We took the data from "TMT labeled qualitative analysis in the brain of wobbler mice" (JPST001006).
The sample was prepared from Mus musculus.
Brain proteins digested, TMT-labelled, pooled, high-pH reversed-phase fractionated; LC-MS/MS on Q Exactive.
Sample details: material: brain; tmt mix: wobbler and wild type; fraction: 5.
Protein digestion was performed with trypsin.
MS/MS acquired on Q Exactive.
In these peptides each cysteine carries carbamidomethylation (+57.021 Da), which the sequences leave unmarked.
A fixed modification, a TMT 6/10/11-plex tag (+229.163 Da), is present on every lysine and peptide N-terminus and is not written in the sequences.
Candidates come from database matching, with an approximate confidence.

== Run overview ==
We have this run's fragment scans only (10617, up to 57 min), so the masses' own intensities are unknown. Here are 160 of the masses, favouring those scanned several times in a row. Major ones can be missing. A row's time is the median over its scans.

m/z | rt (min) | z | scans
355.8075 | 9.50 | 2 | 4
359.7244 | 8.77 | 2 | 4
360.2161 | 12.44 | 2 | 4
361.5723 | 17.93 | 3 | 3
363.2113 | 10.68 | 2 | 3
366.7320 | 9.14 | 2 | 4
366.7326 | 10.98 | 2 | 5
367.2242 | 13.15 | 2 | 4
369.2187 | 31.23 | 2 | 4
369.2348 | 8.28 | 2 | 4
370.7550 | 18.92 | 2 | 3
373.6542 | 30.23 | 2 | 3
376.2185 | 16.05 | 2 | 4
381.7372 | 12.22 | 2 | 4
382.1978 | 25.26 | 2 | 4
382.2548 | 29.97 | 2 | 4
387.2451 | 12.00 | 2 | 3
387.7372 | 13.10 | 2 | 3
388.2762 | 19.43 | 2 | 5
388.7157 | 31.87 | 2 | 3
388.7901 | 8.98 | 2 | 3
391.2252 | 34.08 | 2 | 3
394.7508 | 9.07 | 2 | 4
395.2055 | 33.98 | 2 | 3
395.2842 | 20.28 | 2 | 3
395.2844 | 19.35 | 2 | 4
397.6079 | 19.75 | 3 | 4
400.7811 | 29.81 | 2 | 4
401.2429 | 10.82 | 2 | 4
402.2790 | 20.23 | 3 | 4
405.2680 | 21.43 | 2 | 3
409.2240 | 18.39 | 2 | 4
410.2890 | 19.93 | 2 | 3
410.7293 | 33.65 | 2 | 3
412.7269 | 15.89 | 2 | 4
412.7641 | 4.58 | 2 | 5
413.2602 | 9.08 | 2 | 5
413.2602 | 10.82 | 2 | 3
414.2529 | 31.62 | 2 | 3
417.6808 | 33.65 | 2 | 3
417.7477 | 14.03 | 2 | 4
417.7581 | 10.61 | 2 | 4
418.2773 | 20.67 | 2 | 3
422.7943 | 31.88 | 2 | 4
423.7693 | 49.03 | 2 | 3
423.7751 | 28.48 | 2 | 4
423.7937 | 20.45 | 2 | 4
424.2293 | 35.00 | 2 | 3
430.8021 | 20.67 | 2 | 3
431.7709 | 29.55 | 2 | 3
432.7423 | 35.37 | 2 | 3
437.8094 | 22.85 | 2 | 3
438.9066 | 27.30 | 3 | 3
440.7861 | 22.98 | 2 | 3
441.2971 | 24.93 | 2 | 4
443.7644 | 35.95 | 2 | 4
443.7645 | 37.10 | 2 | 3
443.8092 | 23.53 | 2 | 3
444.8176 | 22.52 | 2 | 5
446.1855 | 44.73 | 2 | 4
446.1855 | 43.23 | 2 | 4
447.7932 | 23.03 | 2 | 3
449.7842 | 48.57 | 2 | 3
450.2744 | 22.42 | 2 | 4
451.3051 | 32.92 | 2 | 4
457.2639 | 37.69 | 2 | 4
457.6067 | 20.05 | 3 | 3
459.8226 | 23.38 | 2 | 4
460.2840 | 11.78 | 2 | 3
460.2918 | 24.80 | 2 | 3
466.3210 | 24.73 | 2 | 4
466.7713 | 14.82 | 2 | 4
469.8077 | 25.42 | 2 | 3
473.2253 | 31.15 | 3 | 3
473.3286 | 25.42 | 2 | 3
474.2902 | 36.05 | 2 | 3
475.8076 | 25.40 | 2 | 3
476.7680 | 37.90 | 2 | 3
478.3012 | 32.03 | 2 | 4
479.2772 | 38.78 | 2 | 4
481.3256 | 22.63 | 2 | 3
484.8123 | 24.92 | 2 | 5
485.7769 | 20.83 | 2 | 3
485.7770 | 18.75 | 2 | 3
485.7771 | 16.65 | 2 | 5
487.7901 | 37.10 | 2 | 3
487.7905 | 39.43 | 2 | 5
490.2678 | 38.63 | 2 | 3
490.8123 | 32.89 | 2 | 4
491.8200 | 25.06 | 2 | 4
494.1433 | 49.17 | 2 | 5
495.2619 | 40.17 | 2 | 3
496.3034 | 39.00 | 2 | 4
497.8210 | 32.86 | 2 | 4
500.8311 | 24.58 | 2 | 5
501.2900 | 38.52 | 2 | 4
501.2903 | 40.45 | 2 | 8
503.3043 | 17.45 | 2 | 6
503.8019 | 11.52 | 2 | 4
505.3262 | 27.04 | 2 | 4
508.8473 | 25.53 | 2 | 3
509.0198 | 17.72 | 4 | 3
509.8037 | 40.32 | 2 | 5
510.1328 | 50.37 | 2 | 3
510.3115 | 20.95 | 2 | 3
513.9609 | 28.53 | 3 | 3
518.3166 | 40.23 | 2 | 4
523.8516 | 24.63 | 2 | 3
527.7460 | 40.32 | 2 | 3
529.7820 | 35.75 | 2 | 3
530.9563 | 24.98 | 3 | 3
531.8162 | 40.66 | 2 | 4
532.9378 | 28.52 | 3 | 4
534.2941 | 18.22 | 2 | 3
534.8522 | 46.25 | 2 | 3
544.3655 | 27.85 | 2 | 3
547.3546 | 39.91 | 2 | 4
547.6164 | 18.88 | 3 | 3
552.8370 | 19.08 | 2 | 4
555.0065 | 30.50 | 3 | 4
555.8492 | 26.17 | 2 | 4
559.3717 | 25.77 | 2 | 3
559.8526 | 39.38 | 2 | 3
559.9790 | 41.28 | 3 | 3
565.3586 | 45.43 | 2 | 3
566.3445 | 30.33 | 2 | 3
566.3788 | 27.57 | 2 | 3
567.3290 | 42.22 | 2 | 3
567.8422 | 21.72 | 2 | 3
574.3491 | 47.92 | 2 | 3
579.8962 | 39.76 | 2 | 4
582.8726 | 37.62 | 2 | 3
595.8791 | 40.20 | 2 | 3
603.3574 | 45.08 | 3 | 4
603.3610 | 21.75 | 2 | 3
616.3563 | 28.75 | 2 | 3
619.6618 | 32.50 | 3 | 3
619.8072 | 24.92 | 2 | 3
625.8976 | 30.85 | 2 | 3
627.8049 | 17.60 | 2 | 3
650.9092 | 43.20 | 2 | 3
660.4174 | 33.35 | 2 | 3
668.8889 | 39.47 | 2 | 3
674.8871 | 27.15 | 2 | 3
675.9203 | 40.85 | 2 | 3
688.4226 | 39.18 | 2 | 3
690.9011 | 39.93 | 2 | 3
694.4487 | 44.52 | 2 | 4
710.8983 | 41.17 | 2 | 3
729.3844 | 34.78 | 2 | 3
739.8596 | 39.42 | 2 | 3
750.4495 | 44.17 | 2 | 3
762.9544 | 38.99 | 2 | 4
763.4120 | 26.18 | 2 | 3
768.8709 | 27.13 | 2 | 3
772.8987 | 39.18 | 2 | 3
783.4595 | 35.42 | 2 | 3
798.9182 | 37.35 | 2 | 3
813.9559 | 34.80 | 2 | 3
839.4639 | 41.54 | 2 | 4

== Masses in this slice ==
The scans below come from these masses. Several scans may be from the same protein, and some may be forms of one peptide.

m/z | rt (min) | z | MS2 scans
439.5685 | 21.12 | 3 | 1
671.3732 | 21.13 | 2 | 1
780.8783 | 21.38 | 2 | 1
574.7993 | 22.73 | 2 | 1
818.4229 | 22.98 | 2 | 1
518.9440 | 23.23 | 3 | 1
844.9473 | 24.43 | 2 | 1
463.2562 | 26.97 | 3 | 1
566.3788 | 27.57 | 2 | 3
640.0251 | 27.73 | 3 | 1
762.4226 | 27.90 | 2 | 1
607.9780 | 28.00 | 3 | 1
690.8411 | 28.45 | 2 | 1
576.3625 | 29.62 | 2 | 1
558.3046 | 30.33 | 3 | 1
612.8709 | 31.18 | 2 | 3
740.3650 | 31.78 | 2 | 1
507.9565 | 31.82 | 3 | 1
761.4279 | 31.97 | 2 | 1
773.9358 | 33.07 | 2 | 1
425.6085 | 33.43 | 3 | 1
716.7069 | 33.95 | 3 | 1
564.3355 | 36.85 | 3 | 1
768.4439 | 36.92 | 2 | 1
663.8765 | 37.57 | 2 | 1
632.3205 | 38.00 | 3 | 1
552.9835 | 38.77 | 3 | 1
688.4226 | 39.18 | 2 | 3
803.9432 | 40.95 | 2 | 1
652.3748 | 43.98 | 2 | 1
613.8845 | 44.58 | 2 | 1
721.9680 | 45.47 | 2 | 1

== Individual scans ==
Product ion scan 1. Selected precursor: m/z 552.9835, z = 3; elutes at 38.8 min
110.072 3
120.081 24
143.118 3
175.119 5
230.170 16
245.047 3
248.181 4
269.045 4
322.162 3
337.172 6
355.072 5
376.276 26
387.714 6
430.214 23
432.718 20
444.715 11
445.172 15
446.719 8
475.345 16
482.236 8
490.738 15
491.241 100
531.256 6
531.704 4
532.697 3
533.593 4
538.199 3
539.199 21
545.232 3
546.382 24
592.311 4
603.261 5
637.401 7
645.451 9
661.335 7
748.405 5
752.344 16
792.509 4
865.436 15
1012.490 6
Best candidate: SSSTCLFVAVK, 0.99
Source protein: Serine/threonine-protein kinase MRCK beta (Cdc42bpb, Q7TT50)
Explained peaks:
  376.276 y_1
  120.081 immonium F
  546.382 y_3
  230.170 intact tag
  475.345 y_2
  752.344 b_5
  865.436 b_6
  645.451 y_4
  1012.490 b_7
  592.311 b_4

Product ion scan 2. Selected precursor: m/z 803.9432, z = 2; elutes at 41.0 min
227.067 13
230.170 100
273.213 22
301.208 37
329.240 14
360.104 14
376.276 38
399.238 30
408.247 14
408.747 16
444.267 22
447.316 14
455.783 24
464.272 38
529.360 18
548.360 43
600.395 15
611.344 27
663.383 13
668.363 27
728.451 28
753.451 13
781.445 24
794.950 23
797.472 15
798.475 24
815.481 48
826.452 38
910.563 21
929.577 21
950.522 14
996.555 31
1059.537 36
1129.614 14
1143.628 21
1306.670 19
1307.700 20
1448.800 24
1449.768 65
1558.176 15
Best candidate: AYFGIYDTAK, 0.99
Source protein: ADP/ATP translocase 2 (Slc25a5, P51881)
Explained peaks:
  230.170 intact tag
  548.360 y_3
  376.276 y_1
  464.272 b_2
  826.452 y_5
  301.208 b_1
  1059.537 b_7
  996.555 y_7
  611.344 b_3
  668.363 b_4
  781.445 b_5
  794.950 precursor-H2O^2+
  273.213 a_1
  1143.628 y_8
  447.316 y_2
  753.451 a_5
  663.383 y_4

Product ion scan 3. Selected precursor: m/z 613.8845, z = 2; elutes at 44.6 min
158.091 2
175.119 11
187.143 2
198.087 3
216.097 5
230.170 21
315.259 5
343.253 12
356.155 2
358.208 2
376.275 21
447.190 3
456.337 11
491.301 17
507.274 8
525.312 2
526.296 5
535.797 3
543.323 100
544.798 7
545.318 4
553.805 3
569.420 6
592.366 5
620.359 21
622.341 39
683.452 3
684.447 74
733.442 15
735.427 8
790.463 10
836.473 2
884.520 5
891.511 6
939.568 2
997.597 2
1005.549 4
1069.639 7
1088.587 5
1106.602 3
Best candidate: LLIDPASLR, 0.99
Source protein: Isoleucine--tRNA ligase, cytoplasmic (Iars1, Q8BU30)
Explained peaks:
  543.323 y_5
  684.447 b_4
  230.170 intact tag
  343.253 b_1
  456.337 b_2
  175.119 y_1
  569.420 b_3
  315.259 a_1
  526.296 y_5-NH3
  884.520 y_8
  158.091 y_1-NH3
  525.312 y_5-H2O
  358.208 y_3-NH3
  939.568 b_7

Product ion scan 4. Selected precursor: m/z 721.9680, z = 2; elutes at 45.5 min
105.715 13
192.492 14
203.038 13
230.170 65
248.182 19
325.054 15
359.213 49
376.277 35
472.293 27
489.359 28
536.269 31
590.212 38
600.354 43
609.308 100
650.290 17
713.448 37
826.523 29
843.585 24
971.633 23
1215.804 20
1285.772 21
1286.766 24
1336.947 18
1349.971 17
Best candidate: EIQLLQLK, 0.99
Source protein: Nesprin-1 (Syne1, Q6ZWR6)
Explained peaks:
  230.170 intact tag
  359.213 b_1
  600.354 b_3
  376.277 y_1
  826.523 b_5
  489.359 y_2
  472.293 b_2
  843.585 y_5

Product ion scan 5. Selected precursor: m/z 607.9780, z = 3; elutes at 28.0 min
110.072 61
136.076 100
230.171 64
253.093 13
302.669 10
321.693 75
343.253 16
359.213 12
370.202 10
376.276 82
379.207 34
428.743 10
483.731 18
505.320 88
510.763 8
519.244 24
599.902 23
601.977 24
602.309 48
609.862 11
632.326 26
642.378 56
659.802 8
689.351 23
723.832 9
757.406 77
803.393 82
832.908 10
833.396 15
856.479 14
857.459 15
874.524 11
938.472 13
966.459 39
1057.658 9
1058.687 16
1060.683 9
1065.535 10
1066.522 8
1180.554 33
Best candidate: ECIGNYVDHEK, 0.99
Source protein: Voltage-dependent R-type calcium channel subunit alpha-1E (Cacna1e, Q61290)
Explained peaks:
  136.076 immonium Y
  505.320 y_2
  376.276 y_1
  803.393 b_5
  757.406 y_4
  321.693 y_3^2+
  230.171 intact tag
  110.072 immonium H
  642.378 y_3
  602.309 precursor-NH3^3+
  966.459 b_6
  379.207 y_4^2+
  1180.554 b_8
  632.326 b_3
  601.977 precursor-H2O^3+
  519.244 b_2
  689.351 b_4
  856.479 y_5
  253.093 internal DH
  359.213 b_1
  1065.535 b_7
  428.743 y_5^2+
  370.202 y_4-H2O^2+
  723.832 b_10^2+

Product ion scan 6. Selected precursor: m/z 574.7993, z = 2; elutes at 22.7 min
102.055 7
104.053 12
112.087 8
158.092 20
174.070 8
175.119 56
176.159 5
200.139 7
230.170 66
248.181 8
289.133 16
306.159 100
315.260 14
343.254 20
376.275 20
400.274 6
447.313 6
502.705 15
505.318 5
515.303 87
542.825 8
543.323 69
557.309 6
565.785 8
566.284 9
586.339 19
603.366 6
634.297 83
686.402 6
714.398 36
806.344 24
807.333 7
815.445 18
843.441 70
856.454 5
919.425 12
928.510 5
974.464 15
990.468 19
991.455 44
Best candidate: LGDAQEMR, 0.99
Source protein: Synaptic vesicle membrane protein VAT-1 homolog-like (Vat1l, Q80TB8)
Explained peaks:
  306.159 y_2
  515.303 b_3
  634.297 y_5
  843.441 b_6
  230.170 intact tag
  175.119 y_1
  714.398 b_5
  806.344 y_7
  343.254 b_1
  158.092 y_1-NH3
  586.339 b_4
  815.445 a_6
  289.133 y_2-NH3
  315.260 a_1
  104.053 immonium M
  566.284 precursor-NH3^2+
  112.087 immonium R-NH3
  102.055 immonium E
  400.274 b_2
  686.402 a_5

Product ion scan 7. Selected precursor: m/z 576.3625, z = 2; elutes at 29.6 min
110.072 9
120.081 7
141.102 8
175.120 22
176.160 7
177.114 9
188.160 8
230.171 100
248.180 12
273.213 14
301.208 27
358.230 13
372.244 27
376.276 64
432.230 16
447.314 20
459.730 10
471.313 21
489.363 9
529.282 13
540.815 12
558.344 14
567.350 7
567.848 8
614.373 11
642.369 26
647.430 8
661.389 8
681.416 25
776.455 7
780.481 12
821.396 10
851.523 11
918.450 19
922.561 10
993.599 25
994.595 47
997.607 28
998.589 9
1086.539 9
Best candidate: AAVSFAK, 0.99
Source protein: ADP/ATP translocase 2 (Slc25a5, P51881)
Explained peaks:
  230.171 intact tag
  376.276 y_1
  372.244 b_2
  301.208 b_1
  681.416 y_4
  471.313 b_3
  447.314 y_2
  273.213 a_1
  558.344 b_4
  780.481 y_5
  851.523 y_6
  567.848 precursor-NH3^2+
  567.350 precursor-H2O^2+
  776.455 b_6
  120.081 immonium F

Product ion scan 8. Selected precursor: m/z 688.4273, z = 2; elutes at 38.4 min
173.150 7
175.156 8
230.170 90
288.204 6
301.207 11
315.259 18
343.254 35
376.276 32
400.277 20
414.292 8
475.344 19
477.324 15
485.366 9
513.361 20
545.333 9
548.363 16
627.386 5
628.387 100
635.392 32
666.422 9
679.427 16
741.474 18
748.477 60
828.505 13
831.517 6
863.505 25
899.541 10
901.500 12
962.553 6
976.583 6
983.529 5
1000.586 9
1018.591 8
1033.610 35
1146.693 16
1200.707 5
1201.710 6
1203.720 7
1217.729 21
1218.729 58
Best candidate: LGLDISATK, 0.99
Source protein: Phenylalanine--tRNA ligase beta subunit (Farsb, Q9WUA2)
Explained peaks:
  628.387 b_4
  230.170 intact tag
  748.477 y_5
  1033.610 y_8
  343.254 b_1
  635.392 y_4
  376.276 y_1
  863.505 y_6
  400.277 b_2
  513.361 b_3
  315.259 a_1
  741.474 b_5
  548.363 y_3
  679.427 precursor-H2O^2+
  477.324 y_2
  828.505 b_6
  899.541 b_7
  1000.586 b_8
  485.366 a_3
  976.583 y_7

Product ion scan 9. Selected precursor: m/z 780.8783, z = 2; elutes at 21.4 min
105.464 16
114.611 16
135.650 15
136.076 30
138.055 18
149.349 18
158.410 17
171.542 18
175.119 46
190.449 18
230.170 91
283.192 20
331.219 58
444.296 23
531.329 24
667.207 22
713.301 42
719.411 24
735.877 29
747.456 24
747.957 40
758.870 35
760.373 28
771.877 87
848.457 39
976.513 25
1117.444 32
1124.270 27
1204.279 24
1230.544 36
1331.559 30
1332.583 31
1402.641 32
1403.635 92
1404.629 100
Best candidate: TLSTSEQCYSR, 0.99
Source protein: Protein Shroom2 (Shroom2, A2ALU4)
Explained peaks:
  230.170 intact tag
  771.877 precursor-H2O^2+
  331.219 b_1
  175.119 y_1
  713.301 y_5
  848.457 b_6
  1230.544 y_10
  1117.444 y_9
  136.076 immonium Y
  976.513 b_7
  531.329 b_3
  719.411 b_5
  444.296 b_2

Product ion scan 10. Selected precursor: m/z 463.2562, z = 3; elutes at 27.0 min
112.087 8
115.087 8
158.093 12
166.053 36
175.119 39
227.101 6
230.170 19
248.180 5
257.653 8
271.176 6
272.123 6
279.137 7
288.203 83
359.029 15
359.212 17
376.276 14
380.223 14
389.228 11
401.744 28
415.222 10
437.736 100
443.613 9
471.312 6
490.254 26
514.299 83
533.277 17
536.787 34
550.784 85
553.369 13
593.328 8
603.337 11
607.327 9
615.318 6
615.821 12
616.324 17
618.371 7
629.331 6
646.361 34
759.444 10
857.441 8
Best candidate: EMLRDPELR, 0.99
Source protein: Serine/threonine-protein kinase MRCK beta (Cdc42bpb, Q7TT50)
Explained peaks:
  437.736 b_5^2+
  550.784 b_7^2+
  288.203 y_2
  514.299 y_4
  175.119 y_1
  490.254 b_2
  230.170 intact tag
  359.212 b_1
  380.223 b_4^2+
  158.093 y_1-NH3
  603.337 b_3
  759.444 b_4
  607.327 b_8^2+
  112.087 immonium R-NH3
  857.441 b_5-NH3
  257.653 y_4^2+
  227.101 internal PE
  271.176 y_2-NH3
  629.331 y_5

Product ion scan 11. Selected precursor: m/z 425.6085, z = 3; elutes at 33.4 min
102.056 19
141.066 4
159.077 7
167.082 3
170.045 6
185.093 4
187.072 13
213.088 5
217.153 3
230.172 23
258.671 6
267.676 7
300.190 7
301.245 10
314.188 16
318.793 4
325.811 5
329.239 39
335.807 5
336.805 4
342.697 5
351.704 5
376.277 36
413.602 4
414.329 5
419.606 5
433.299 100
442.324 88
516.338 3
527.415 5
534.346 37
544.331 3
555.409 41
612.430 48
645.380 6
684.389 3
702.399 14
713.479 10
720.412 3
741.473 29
Best candidate: VLLGETGK, 0.99
Source protein: Small ribosomal subunit protein uS17 (Rps11, P62281)
Explained peaks:
  433.299 y_2
  442.324 b_2
  612.430 b_4
  555.409 b_3
  329.239 b_1
  534.346 y_3
  376.277 y_1
  741.473 b_5
  230.172 intact tag
  102.056 immonium E
  702.399 y_5-H2O
  187.072 internal GE
  713.479 a_5
  301.245 a_1
  267.676 y_3^2+
  159.077 internal TG
  258.671 y_3-H2O^2+
  645.380 y_4-H2O
  351.704 y_5-H2O^2+
  419.606 precursor-H2O^3+
  414.329 a_2
  527.415 a_3
  141.066 internal TG-H2O
  217.153 y_2^2+
  720.412 y_5
  516.338 y_3-H2O

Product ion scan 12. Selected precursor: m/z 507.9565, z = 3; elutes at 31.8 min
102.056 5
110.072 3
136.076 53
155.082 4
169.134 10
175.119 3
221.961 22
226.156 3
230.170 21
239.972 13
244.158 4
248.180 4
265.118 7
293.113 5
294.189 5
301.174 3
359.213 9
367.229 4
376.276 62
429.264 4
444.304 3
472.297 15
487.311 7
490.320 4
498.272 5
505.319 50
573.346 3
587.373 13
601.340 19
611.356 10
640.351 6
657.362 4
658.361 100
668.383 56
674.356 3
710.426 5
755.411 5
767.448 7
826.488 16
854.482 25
Best candidate: ELEGPVYEK, 0.99
Source protein: SLIT-ROBO Rho GTPase-activating protein 3 (Srgap3, Q812A2)
Explained peaks:
  658.361 b_4
  376.276 y_1
  668.383 y_3
  136.076 immonium Y
  505.319 y_2
  854.482 b_6
  230.170 intact tag
  601.340 b_3
  826.488 a_6
  472.297 b_2
  359.213 b_1
  487.311 y_2-H2O
  265.118 internal YE-CO
  767.448 y_4
  640.351 b_4-H2O
  102.056 immonium E
  755.411 b_5
  293.113 internal YE
  244.158 y_2-H2O^2+
  155.082 internal GP
  573.346 a_3
  444.304 a_2

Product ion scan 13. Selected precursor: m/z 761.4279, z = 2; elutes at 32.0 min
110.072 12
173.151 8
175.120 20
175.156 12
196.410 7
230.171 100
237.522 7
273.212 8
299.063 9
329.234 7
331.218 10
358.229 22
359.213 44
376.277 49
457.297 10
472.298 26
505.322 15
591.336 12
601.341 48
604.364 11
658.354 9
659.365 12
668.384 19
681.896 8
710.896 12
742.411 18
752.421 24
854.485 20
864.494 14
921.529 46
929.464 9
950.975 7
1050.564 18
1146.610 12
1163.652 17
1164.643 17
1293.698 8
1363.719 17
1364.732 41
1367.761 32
The same neutral mass as scan 12, at another charge and at about the same time. The peaks in common include that scan's b_1, b_2, b_3, b_4, b_6, y_1, y_2 and y_3.
Best candidate: ELEGPVYEK, 0.99
Source protein: SLIT-ROBO Rho GTPase-activating protein 3 (Srgap3, Q812A2)
Explained peaks:
  230.171 intact tag
  376.277 y_1
  601.341 b_3
  921.529 y_6
  359.213 b_1
  472.298 b_2
  752.421 precursor-H2O^2+
  854.485 b_6
  668.384 y_3
  1050.564 y_7
  1163.652 y_8
  505.322 y_2
  864.494 y_5
  331.218 a_1
  658.354 b_4

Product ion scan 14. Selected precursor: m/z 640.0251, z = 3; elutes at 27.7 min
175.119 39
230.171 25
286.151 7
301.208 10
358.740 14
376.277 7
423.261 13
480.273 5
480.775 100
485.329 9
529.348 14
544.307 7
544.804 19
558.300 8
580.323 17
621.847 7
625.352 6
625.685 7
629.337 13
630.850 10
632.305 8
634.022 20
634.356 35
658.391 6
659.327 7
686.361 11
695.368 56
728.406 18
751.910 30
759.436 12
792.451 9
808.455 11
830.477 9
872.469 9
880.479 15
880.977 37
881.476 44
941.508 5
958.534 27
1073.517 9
Best candidate: KEEDQATEILQR, 0.99
Source protein: Solute carrier family 2, facilitated glucose transporter member 3 (Slc2a3, P32037)
Explained peaks:
  480.775 b_4^2+
  695.368 b_8^2+
  175.119 y_1
  634.356 precursor-NH3^3+
  751.910 b_9^2+
  958.534 y_8
  230.171 intact tag
  634.022 precursor-H2O^3+
  544.804 b_5^2+
  580.323 b_6^2+
  358.740 b_2^2+
  529.348 y_4
  423.261 b_3^2+
  759.436 y_6
  808.455 b_10^2+
  686.361 b_8-H2O^2+
  630.850 b_7^2+
  830.477 y_7
  621.847 b_7-H2O^2+
  286.151 y_2-NH3
  658.391 y_5
  941.508 y_8-NH3

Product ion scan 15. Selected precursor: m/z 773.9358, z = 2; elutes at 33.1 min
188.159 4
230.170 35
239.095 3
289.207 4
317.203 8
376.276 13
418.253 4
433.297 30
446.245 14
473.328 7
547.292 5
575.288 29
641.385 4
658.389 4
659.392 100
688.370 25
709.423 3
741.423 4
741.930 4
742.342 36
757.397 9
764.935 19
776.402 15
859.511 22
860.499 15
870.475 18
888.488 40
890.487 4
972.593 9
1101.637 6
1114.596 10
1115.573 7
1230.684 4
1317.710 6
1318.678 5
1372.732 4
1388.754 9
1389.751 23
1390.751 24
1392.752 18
Best candidate: SEELSLPEGK, 0.99
Source protein: Unconventional myosin-XVIIIa (Myo18a, Q9JMH9)
Explained peaks:
  659.392 y_4
  888.488 b_6
  230.170 intact tag
  433.297 y_2
  575.288 b_3
  688.370 b_4
  859.511 y_6
  764.935 precursor-H2O^2+
  870.475 b_6-H2O
  860.499 a_6
  446.245 b_2
  376.276 y_1
  757.397 b_5-H2O
  972.593 y_7
  317.203 b_1
  1101.637 y_8
  547.292 a_3
  289.207 a_1
  1230.684 y_9
  418.253 a_2
  641.385 y_4-H2O

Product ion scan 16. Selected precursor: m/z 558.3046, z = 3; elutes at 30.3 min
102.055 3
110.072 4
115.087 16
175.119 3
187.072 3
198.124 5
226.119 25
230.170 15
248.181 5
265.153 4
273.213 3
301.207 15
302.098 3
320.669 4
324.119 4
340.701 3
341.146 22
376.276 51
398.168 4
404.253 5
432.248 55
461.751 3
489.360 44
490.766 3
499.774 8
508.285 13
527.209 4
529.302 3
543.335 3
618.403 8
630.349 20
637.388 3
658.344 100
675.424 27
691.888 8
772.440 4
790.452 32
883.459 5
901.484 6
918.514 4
Best candidate: AMPEPQDGELK, 0.99
Source protein: Synaptic vesicle membrane protein VAT-1 homolog-like (Vat1l, Q80TB8)
Explained peaks:
  658.344 b_4
  432.248 b_2
  376.276 y_1
  489.360 y_2
  790.452 y_5
  675.424 y_4
  226.119 internal PQ
  341.146 internal PQD
  630.349 a_4
  230.170 intact tag
  301.207 b_1
  508.285 y_7^2+
  499.774 y_7-NH3^2+
  618.403 y_3
  901.484 y_6-NH3
  198.124 internal PQ-CO
  883.459 b_6
  404.253 a_2
  772.440 y_5-H2O
  527.209 internal PQDGE
  398.168 internal PQDG
  918.514 y_6
  187.072 internal GE
  302.098 internal DGE
  529.302 b_3
  273.213 a_1
  102.055 immonium E

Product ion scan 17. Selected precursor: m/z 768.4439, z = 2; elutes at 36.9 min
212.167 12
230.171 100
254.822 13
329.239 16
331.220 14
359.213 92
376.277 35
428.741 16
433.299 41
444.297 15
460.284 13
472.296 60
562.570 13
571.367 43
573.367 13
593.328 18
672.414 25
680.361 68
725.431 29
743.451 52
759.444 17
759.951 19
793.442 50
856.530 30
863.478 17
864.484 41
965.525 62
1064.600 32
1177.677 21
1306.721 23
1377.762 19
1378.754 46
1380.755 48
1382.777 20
Best candidate: EIVTALSCGK, 0.99
Source protein: NAD(+) hydrolase SARM1 (Sarm1, Q6PDS3)
Explained peaks:
  230.171 intact tag
  359.213 b_1
  680.361 y_4
  965.525 y_7
  472.296 b_2
  743.451 b_5
  793.442 y_5
  571.367 b_3
  433.299 y_2
  864.484 y_6
  376.277 y_1
  1064.600 y_8
  856.530 b_6
  672.414 b_4
  1177.677 y_9
  759.951 precursor-H2O^2+ 13C
  593.328 y_3
  759.444 precursor-H2O^2+
  444.297 a_2
  331.220 a_1

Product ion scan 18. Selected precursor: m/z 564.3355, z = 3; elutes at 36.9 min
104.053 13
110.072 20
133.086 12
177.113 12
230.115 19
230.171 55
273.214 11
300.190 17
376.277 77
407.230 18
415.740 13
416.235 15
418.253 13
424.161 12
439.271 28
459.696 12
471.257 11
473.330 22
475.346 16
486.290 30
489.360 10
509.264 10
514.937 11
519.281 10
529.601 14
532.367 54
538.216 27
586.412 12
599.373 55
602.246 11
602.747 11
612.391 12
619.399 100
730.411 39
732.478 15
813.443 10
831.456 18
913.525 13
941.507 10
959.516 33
Best candidate: QQLMTQISGVK, 0.99
Source protein: Phosphodiesterase (Pde4b, B1AWC9)
Explained peaks:
  619.399 y_4
  376.277 y_1
  230.171 intact tag
  599.373 b_3
  532.367 y_3
  730.411 b_4
  959.516 b_6
  486.290 b_2
  230.115 internal TQ
  831.456 b_5
  475.346 y_2
  732.478 y_5
  104.053 immonium M
  813.443 b_5-H2O
  941.507 b_6-H2O

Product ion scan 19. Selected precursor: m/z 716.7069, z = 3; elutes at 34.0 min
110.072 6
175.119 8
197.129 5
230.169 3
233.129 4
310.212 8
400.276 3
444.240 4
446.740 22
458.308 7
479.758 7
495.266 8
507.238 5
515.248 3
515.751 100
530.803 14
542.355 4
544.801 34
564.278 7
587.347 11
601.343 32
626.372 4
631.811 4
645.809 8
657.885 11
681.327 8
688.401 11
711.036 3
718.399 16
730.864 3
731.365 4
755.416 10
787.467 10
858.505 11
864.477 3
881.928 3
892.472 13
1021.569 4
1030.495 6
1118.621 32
Best candidate: RPSANCDPYAVTEAIVR, 0.99
Source protein: Glutamine synthetase (Glul, P15105)
Explained peaks:
  515.751 b_7^2+
  1118.621 y_10
  688.401 y_6
  858.505 y_8
  587.347 y_5
  787.467 y_7
  175.119 y_1
  681.327 b_10^2+
  645.809 b_9^2+
  458.308 y_4
  564.278 b_8^2+
  1030.495 b_7
  507.238 b_7-NH3^2+
  1021.569 y_9
  731.365 b_11^2+ 13C
  230.169 intact tag
  881.928 y_16^2+
  730.864 b_11^2+
  711.036 precursor-NH3^3+

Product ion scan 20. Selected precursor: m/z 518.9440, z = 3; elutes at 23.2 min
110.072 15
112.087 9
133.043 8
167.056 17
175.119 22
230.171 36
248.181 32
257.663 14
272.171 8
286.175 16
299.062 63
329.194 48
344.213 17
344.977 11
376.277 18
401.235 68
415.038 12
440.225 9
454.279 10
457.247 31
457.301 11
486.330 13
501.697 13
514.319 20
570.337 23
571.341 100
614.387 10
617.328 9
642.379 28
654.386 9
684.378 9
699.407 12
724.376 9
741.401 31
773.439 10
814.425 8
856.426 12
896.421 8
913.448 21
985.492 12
Best candidate: GGGLGQGVQGDAGPR, 0.90; GGGLGQGVQDGAGPR, 0.10
The peaks leave doubt about the order of one residue pair.
Source protein: WW domain-containing protein (Yap1, Q3U046)
Explained peaks for the leading candidate:
  571.341 b_5
  401.235 b_3
  329.194 y_3
  230.171 intact tag
  175.119 y_1
  514.319 b_4
  344.213 b_2
  856.426 y_9
  112.087 immonium R-NH3
  272.171 y_2

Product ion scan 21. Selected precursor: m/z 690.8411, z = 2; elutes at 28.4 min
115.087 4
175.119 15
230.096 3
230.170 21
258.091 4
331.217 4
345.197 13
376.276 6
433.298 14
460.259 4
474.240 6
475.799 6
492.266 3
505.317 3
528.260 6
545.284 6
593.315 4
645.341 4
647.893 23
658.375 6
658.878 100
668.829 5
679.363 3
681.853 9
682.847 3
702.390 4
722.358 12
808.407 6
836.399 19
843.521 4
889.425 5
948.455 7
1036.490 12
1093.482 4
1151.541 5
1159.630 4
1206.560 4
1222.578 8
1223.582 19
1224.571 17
Best candidate: DFTENPCLR, 0.99
Source protein: GDNF family receptor alpha-2 (Gfra2, O08842)
Explained peaks:
  230.170 intact tag
  836.399 b_5
  175.119 y_1
  345.197 b_1
  722.358 b_4
  1036.490 y_8
  545.284 y_4
  528.260 y_4-NH3
  889.425 y_7
  593.315 b_3
  1093.482 b_7
  1206.560 b_8
  492.266 b_2
Probably mixed in: TEIEMDGK, charge 2, m/z 690.87; its peaks: y_1 376.276, y_2 433.298, b_2 460.259, y_4 679.363, b_4 702.390, y_5 808.407, b_6 948.455

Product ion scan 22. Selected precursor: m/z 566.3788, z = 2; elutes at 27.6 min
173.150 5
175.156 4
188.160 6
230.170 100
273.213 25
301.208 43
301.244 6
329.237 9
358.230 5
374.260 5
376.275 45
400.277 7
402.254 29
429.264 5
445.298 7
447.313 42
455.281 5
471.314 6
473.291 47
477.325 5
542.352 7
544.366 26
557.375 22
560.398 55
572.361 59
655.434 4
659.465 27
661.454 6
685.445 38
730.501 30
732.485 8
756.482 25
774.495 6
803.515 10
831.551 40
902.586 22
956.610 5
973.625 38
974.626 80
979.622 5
Best candidate: ATAVLAK, 0.99
Source protein: Ubiquitin-conjugating enzyme E2 variant 1 (Ube2v1, Q9CZY3)
Explained peaks:
  230.170 intact tag
  572.361 b_4
  560.398 y_3
  473.291 b_3
  376.275 y_1
  301.208 b_1
  447.313 y_2
  831.551 y_6
  685.445 b_5
  730.501 y_5
  402.254 b_2
  659.465 y_4
  544.366 a_4
  756.482 b_6
  273.213 a_1
  557.375 precursor-H2O^2+
  445.298 a_3
  455.281 b_3-H2O
  374.260 a_2

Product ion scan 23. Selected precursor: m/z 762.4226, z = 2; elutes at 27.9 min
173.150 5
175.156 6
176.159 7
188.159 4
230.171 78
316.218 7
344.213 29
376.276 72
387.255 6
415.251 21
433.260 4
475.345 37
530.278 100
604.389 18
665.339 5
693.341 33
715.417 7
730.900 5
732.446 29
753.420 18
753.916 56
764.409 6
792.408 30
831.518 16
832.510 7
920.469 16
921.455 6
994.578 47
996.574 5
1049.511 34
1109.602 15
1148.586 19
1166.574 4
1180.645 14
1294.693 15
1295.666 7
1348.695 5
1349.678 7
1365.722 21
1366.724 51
Best candidate: NADYVQEVK, 0.99
Source protein: Synaptic vesicle membrane protein VAT-1 homolog-like (Vat1l, Q80TB8)
Explained peaks:
  530.278 b_3
  230.171 intact tag
  376.276 y_1
  753.916 precursor-NH3^2+
  994.578 y_6
  475.345 y_2
  1049.511 b_7
  693.341 b_4
  792.408 b_5
  732.446 y_4
  344.213 b_1
  415.251 b_2
  1148.586 b_8
  753.420 precursor-H2O^2+
  604.389 y_3
  831.518 y_5
  920.469 b_6
  1109.602 y_7
  1180.645 y_8
  316.218 a_1
  715.417 y_4-NH3
  387.255 a_2

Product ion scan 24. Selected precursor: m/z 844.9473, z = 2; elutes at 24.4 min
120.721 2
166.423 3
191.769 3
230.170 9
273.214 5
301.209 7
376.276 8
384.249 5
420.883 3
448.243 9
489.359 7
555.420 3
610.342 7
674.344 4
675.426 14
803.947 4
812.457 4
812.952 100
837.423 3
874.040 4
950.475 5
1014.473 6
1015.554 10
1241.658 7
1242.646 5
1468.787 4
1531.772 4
Against scan 16, this peptide measures about 15.99 Da heavier. Recurring here: scan 16's b_1, y_1, y_2 and y_4. Moved by the same mass: that scan's b_2 to 448.243, b_4 to 674.344.
Best candidate: AM[Oxidation]PEPQDGELK, 0.99
Source protein: Synaptic vesicle membrane protein VAT-1 homolog-like (Vat1l, Q80TB8)
Explained peaks:
  812.952 precursor-CH4SO^2+
  675.426 y_4
  1015.554 y_7
  448.243 b_2
  230.170 intact tag
  376.276 y_1
  1241.658 y_9
  610.342 b_4-CH4SO
  489.359 y_2
  301.209 b_1
  1014.473 b_7
  950.475 b_7-CH4SO
  273.214 a_1
  674.344 b_4

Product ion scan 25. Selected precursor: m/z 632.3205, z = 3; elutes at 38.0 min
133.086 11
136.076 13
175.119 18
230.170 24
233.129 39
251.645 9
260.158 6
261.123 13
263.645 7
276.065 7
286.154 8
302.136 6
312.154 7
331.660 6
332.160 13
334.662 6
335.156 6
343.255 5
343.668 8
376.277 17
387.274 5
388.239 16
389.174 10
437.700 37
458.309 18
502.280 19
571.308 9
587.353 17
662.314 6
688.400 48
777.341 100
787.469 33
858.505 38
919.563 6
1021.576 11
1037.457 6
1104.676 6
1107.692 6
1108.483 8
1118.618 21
Relative to scan 19, the neutral mass is about 253.16 Da lighter. Shared peaks include scan 19's y_1, y_4, y_5, y_6, y_7, y_8, y_9 and y_10. Shifted by that mass: that scan's b_7 to 777.341 (b_5 here).
Best candidate: SANCDPYAVTEAIVR, 0.99
Source protein: Glutamine synthetase (Glul, P15105)
Explained peaks:
  777.341 b_5
  688.400 y_6
  233.129 internal PY-CO
  858.505 y_8
  787.469 y_7
  230.170 intact tag
  1118.618 y_10
  502.280 b_3
  458.309 y_4
  175.119 y_1
  587.353 y_5
  388.239 b_2
  136.076 immonium Y
  332.160 internal PYA
  261.123 internal PY
  1021.576 y_9
  276.065 internal CD
  662.314 b_4
  1037.457 b_7
  302.136 internal TEA
  387.274 y_3

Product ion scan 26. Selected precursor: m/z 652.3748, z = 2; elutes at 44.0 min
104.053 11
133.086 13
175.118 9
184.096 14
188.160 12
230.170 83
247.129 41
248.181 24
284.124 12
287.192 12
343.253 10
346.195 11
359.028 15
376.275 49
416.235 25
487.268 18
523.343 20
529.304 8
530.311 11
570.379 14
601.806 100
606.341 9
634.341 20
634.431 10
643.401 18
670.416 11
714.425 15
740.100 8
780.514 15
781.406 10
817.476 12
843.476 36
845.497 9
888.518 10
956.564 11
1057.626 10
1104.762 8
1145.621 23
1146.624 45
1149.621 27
Best candidate: GEAFFFK, 0.99
Source protein: Matrix metalloproteinase-17 (Mmp17, Q9R0S3)
Explained peaks:
  230.170 intact tag
  376.275 y_1
  416.235 b_2
  523.343 y_2
  634.341 b_4
  487.268 b_3
  287.192 b_1
  817.476 y_4
  670.416 y_3
  888.518 y_5
  781.406 b_5
  606.341 a_4

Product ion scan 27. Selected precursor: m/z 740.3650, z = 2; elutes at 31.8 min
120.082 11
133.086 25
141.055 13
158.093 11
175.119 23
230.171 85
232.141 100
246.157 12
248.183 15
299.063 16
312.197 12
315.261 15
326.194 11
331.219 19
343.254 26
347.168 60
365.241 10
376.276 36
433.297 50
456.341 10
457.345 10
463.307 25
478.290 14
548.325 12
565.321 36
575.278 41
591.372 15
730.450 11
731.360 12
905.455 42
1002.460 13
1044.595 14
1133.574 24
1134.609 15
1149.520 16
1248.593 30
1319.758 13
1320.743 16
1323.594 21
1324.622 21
Best candidate: TFSPQDLDDGR, 0.99
Source protein: Small ribosomal subunit protein mS39 (Ptcd3, Q14C51)
Explained peaks:
  232.141 y_2
  230.171 intact tag
  347.168 y_3
  905.455 b_6
  575.278 y_5
  565.321 b_3
  1248.593 b_9
  1133.574 b_8
  175.119 y_1
  331.219 b_1
  1149.520 y_10
  478.290 b_2
  1002.460 y_9
  731.360 precursor-H2O^2+
  120.082 immonium F
  158.093 y_1-NH3

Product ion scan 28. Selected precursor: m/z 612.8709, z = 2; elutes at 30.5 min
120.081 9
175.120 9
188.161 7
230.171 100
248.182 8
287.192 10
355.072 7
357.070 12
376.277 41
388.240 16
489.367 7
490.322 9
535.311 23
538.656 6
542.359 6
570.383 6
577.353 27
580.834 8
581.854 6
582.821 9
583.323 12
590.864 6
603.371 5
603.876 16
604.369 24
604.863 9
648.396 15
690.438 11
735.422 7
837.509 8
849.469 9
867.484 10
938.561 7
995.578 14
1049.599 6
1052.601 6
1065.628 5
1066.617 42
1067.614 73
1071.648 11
Best candidate: GTFLSNK, 0.99
Source protein: Interactor protein for cytohesin exchange factors 1 (Ipcef1, Q5DU31)
Explained peaks:
  230.171 intact tag
  376.277 y_1
  577.353 y_3
  604.369 precursor-NH3^2+
  535.311 b_3
  388.240 b_2
  603.876 precursor-H2O^2+
  648.396 b_4
  690.438 y_4
  287.192 b_1
  490.322 y_2
  120.081 immonium F
  849.469 b_6
  837.509 y_5
  735.422 b_5
  938.561 y_6

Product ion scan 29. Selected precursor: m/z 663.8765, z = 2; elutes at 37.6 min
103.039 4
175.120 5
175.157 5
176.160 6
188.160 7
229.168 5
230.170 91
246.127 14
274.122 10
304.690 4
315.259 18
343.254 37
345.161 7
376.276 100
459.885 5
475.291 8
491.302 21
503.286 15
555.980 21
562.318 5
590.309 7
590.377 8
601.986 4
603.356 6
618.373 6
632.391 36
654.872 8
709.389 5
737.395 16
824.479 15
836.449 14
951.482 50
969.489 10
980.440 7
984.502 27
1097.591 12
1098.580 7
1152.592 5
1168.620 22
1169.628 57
Best candidate: LCSFVDK, 0.99
Source protein: Serine/threonine-protein kinase MRCK beta (Cdc42bpb, Q7TT50)
Explained peaks:
  376.276 y_1
  230.170 intact tag
  951.482 b_6
  343.254 b_1
  984.502 y_6
  491.302 y_2
  315.259 a_1
  737.395 b_4
  824.479 y_5
  503.286 b_2
  836.449 b_5
  654.872 precursor-H2O^2+
  475.291 a_2
  590.377 y_3
  709.389 a_4
  562.318 a_3

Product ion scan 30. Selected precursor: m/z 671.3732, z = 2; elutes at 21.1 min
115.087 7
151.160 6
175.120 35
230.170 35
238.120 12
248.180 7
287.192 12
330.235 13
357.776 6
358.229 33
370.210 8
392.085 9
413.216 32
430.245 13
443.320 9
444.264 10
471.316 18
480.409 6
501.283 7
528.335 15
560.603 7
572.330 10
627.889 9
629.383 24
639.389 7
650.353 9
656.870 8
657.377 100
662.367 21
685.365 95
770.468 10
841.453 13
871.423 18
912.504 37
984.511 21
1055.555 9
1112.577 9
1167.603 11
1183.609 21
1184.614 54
Best candidate: GALGEPSAPSAR, 0.99
Source protein: Centriole, cilia and spindle-associated protein (Ccsap, Q8QZT2)
Explained peaks:
  657.377 b_5
  685.365 y_7
  912.504 b_8
  175.120 y_1
  230.170 intact tag
  358.229 b_2
  413.216 y_4-NH3
  629.383 a_5
  662.367 precursor-H2O^2+
  984.511 y_10
  471.316 b_3
  871.423 y_9
  528.335 b_4
  841.453 b_7
  430.245 y_4
  330.235 a_2
  287.192 b_1
  1167.603 b_11
  1055.555 y_11
  443.320 a_3
  501.283 y_5

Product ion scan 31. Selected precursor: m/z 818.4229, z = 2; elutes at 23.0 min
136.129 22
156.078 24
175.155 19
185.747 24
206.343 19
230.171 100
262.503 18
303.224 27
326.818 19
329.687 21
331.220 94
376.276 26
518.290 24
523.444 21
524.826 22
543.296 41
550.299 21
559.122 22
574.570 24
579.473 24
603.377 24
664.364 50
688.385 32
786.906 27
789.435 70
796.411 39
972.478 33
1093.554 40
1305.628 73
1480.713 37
Best candidate: TPDSNLDQCK, 0.90
Source protein: High affinity cationic amino acid transporter 1 (Slc7a1, Q09143)
Explained peaks:
  230.171 intact tag
  331.220 b_1
  1305.628 y_9
  664.364 y_3
  543.296 b_3
  1093.554 y_7
  972.478 b_7
  303.224 a_1
  376.276 y_1

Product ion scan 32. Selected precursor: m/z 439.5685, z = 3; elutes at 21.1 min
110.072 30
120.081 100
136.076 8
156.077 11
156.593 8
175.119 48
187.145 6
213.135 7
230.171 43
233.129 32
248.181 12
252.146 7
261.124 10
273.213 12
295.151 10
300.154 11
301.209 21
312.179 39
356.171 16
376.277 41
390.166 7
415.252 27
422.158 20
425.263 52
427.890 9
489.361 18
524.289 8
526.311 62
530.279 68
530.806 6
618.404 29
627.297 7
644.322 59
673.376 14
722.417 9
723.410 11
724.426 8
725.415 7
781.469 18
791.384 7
Best candidate: ANDNFTIHR, 0.99
Source protein: von Willebrand factor A domain-containing protein 5A (Vwa5a, Q99KC8)
Explained peaks:
  120.081 immonium F
  530.279 b_3
  526.311 y_4
  644.322 b_4
  425.263 y_3
  175.119 y_1
  230.171 intact tag
  312.179 y_2
  110.072 immonium H
  415.252 b_2
  301.209 b_1
  673.376 y_5
  273.213 a_1
  295.151 y_2-NH3
  156.593 y_2^2+
  791.384 b_5
  627.297 b_4-NH3
  213.135 y_3^2+

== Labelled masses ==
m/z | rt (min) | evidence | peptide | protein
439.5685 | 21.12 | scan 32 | ANDNFTIHR | Vwa5a
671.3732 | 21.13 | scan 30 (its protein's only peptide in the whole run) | GALGEPSAPSAR | Ccsap (rests on one peptide)
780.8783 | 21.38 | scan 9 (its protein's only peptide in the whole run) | TLSTSEQCYSR | Shroom2 (rests on one peptide)
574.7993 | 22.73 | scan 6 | LGDAQEMR | Vat1l
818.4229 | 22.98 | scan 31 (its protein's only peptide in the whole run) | TPDSNLDQCK | Slc7a1 (rests on one peptide)
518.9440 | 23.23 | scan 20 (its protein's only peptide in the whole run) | GGGLGQGVQGDAGPR | Yap1 (rests on one peptide)
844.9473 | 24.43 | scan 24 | AM[Oxidation]PEPQDGELK | Vat1l
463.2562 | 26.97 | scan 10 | EMLRDPELR | Cdc42bpb
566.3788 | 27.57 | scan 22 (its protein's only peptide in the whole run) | ATAVLAK | Ube2v1 (rests on one peptide)
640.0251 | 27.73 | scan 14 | KEEDQATEILQR | Slc2a3
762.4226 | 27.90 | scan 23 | NADYVQEVK | Vat1l
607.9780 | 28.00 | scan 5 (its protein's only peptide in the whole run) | ECIGNYVDHEK | Cacna1e (rests on one peptide)
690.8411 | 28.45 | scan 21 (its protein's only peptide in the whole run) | DFTENPCLR | Gfra2 (rests on one peptide)
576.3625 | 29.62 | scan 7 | AAVSFAK | Slc25a5
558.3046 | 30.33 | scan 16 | AMPEPQDGELK | Vat1l
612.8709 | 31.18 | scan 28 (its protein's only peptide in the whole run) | GTFLSNK | Ipcef1 (rests on one peptide)
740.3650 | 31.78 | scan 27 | TFSPQDLDDGR | Ptcd3
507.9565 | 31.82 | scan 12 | ELEGPVYEK | Srgap3
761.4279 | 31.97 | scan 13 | ELEGPVYEK | Srgap3
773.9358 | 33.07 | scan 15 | SEELSLPEGK | Myo18a
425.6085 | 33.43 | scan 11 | VLLGETGK | Rps11
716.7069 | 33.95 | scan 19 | RPSANCDPYAVTEAIVR | Glul
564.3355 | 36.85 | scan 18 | QQLMTQISGVK | Pde4b
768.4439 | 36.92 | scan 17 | EIVTALSCGK | Sarm1
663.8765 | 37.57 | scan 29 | LCSFVDK | Cdc42bpb
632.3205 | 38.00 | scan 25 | SANCDPYAVTEAIVR | Glul
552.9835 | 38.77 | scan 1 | SSSTCLFVAVK | Cdc42bpb
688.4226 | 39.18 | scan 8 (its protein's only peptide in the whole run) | LGLDISATK | Farsb (rests on one peptide)
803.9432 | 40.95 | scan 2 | AYFGIYDTAK | Slc25a5
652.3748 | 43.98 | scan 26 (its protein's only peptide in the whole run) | GEAFFFK | Mmp17 (rests on one peptide)
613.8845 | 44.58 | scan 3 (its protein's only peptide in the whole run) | LLIDPASLR | Iars1 (rests on one peptide)
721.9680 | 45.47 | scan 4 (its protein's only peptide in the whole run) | EIQLLQLK | Syne1 (rests on one peptide)

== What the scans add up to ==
- Scans 1, 10 and 29: 3 peptides of Serine/threonine-protein kinase MRCK beta (Cdc42bpb, Q7TT50). These scans cover residues 783-789, 1341-1351 and 1573-1581 of its 1713 residues.
- Scans 2 and 7: 2 peptides of ADP/ATP translocase 2 (Slc25a5, P51881). These scans cover residues 4-10 and 190-199 of its 298 residues.
- Scans 6, 16, 23 and 24: 3 peptides of Synaptic vesicle membrane protein VAT-1 homolog-like (Vat1l, Q80TB8). These scans cover residues 34-41, 60-70 and 230-238 of its 417 residues.
- Scans 19 and 25: 2 peptides of Glutamine synthetase (Glul, P15105). These scans cover residues 341-357 of its 373 residues.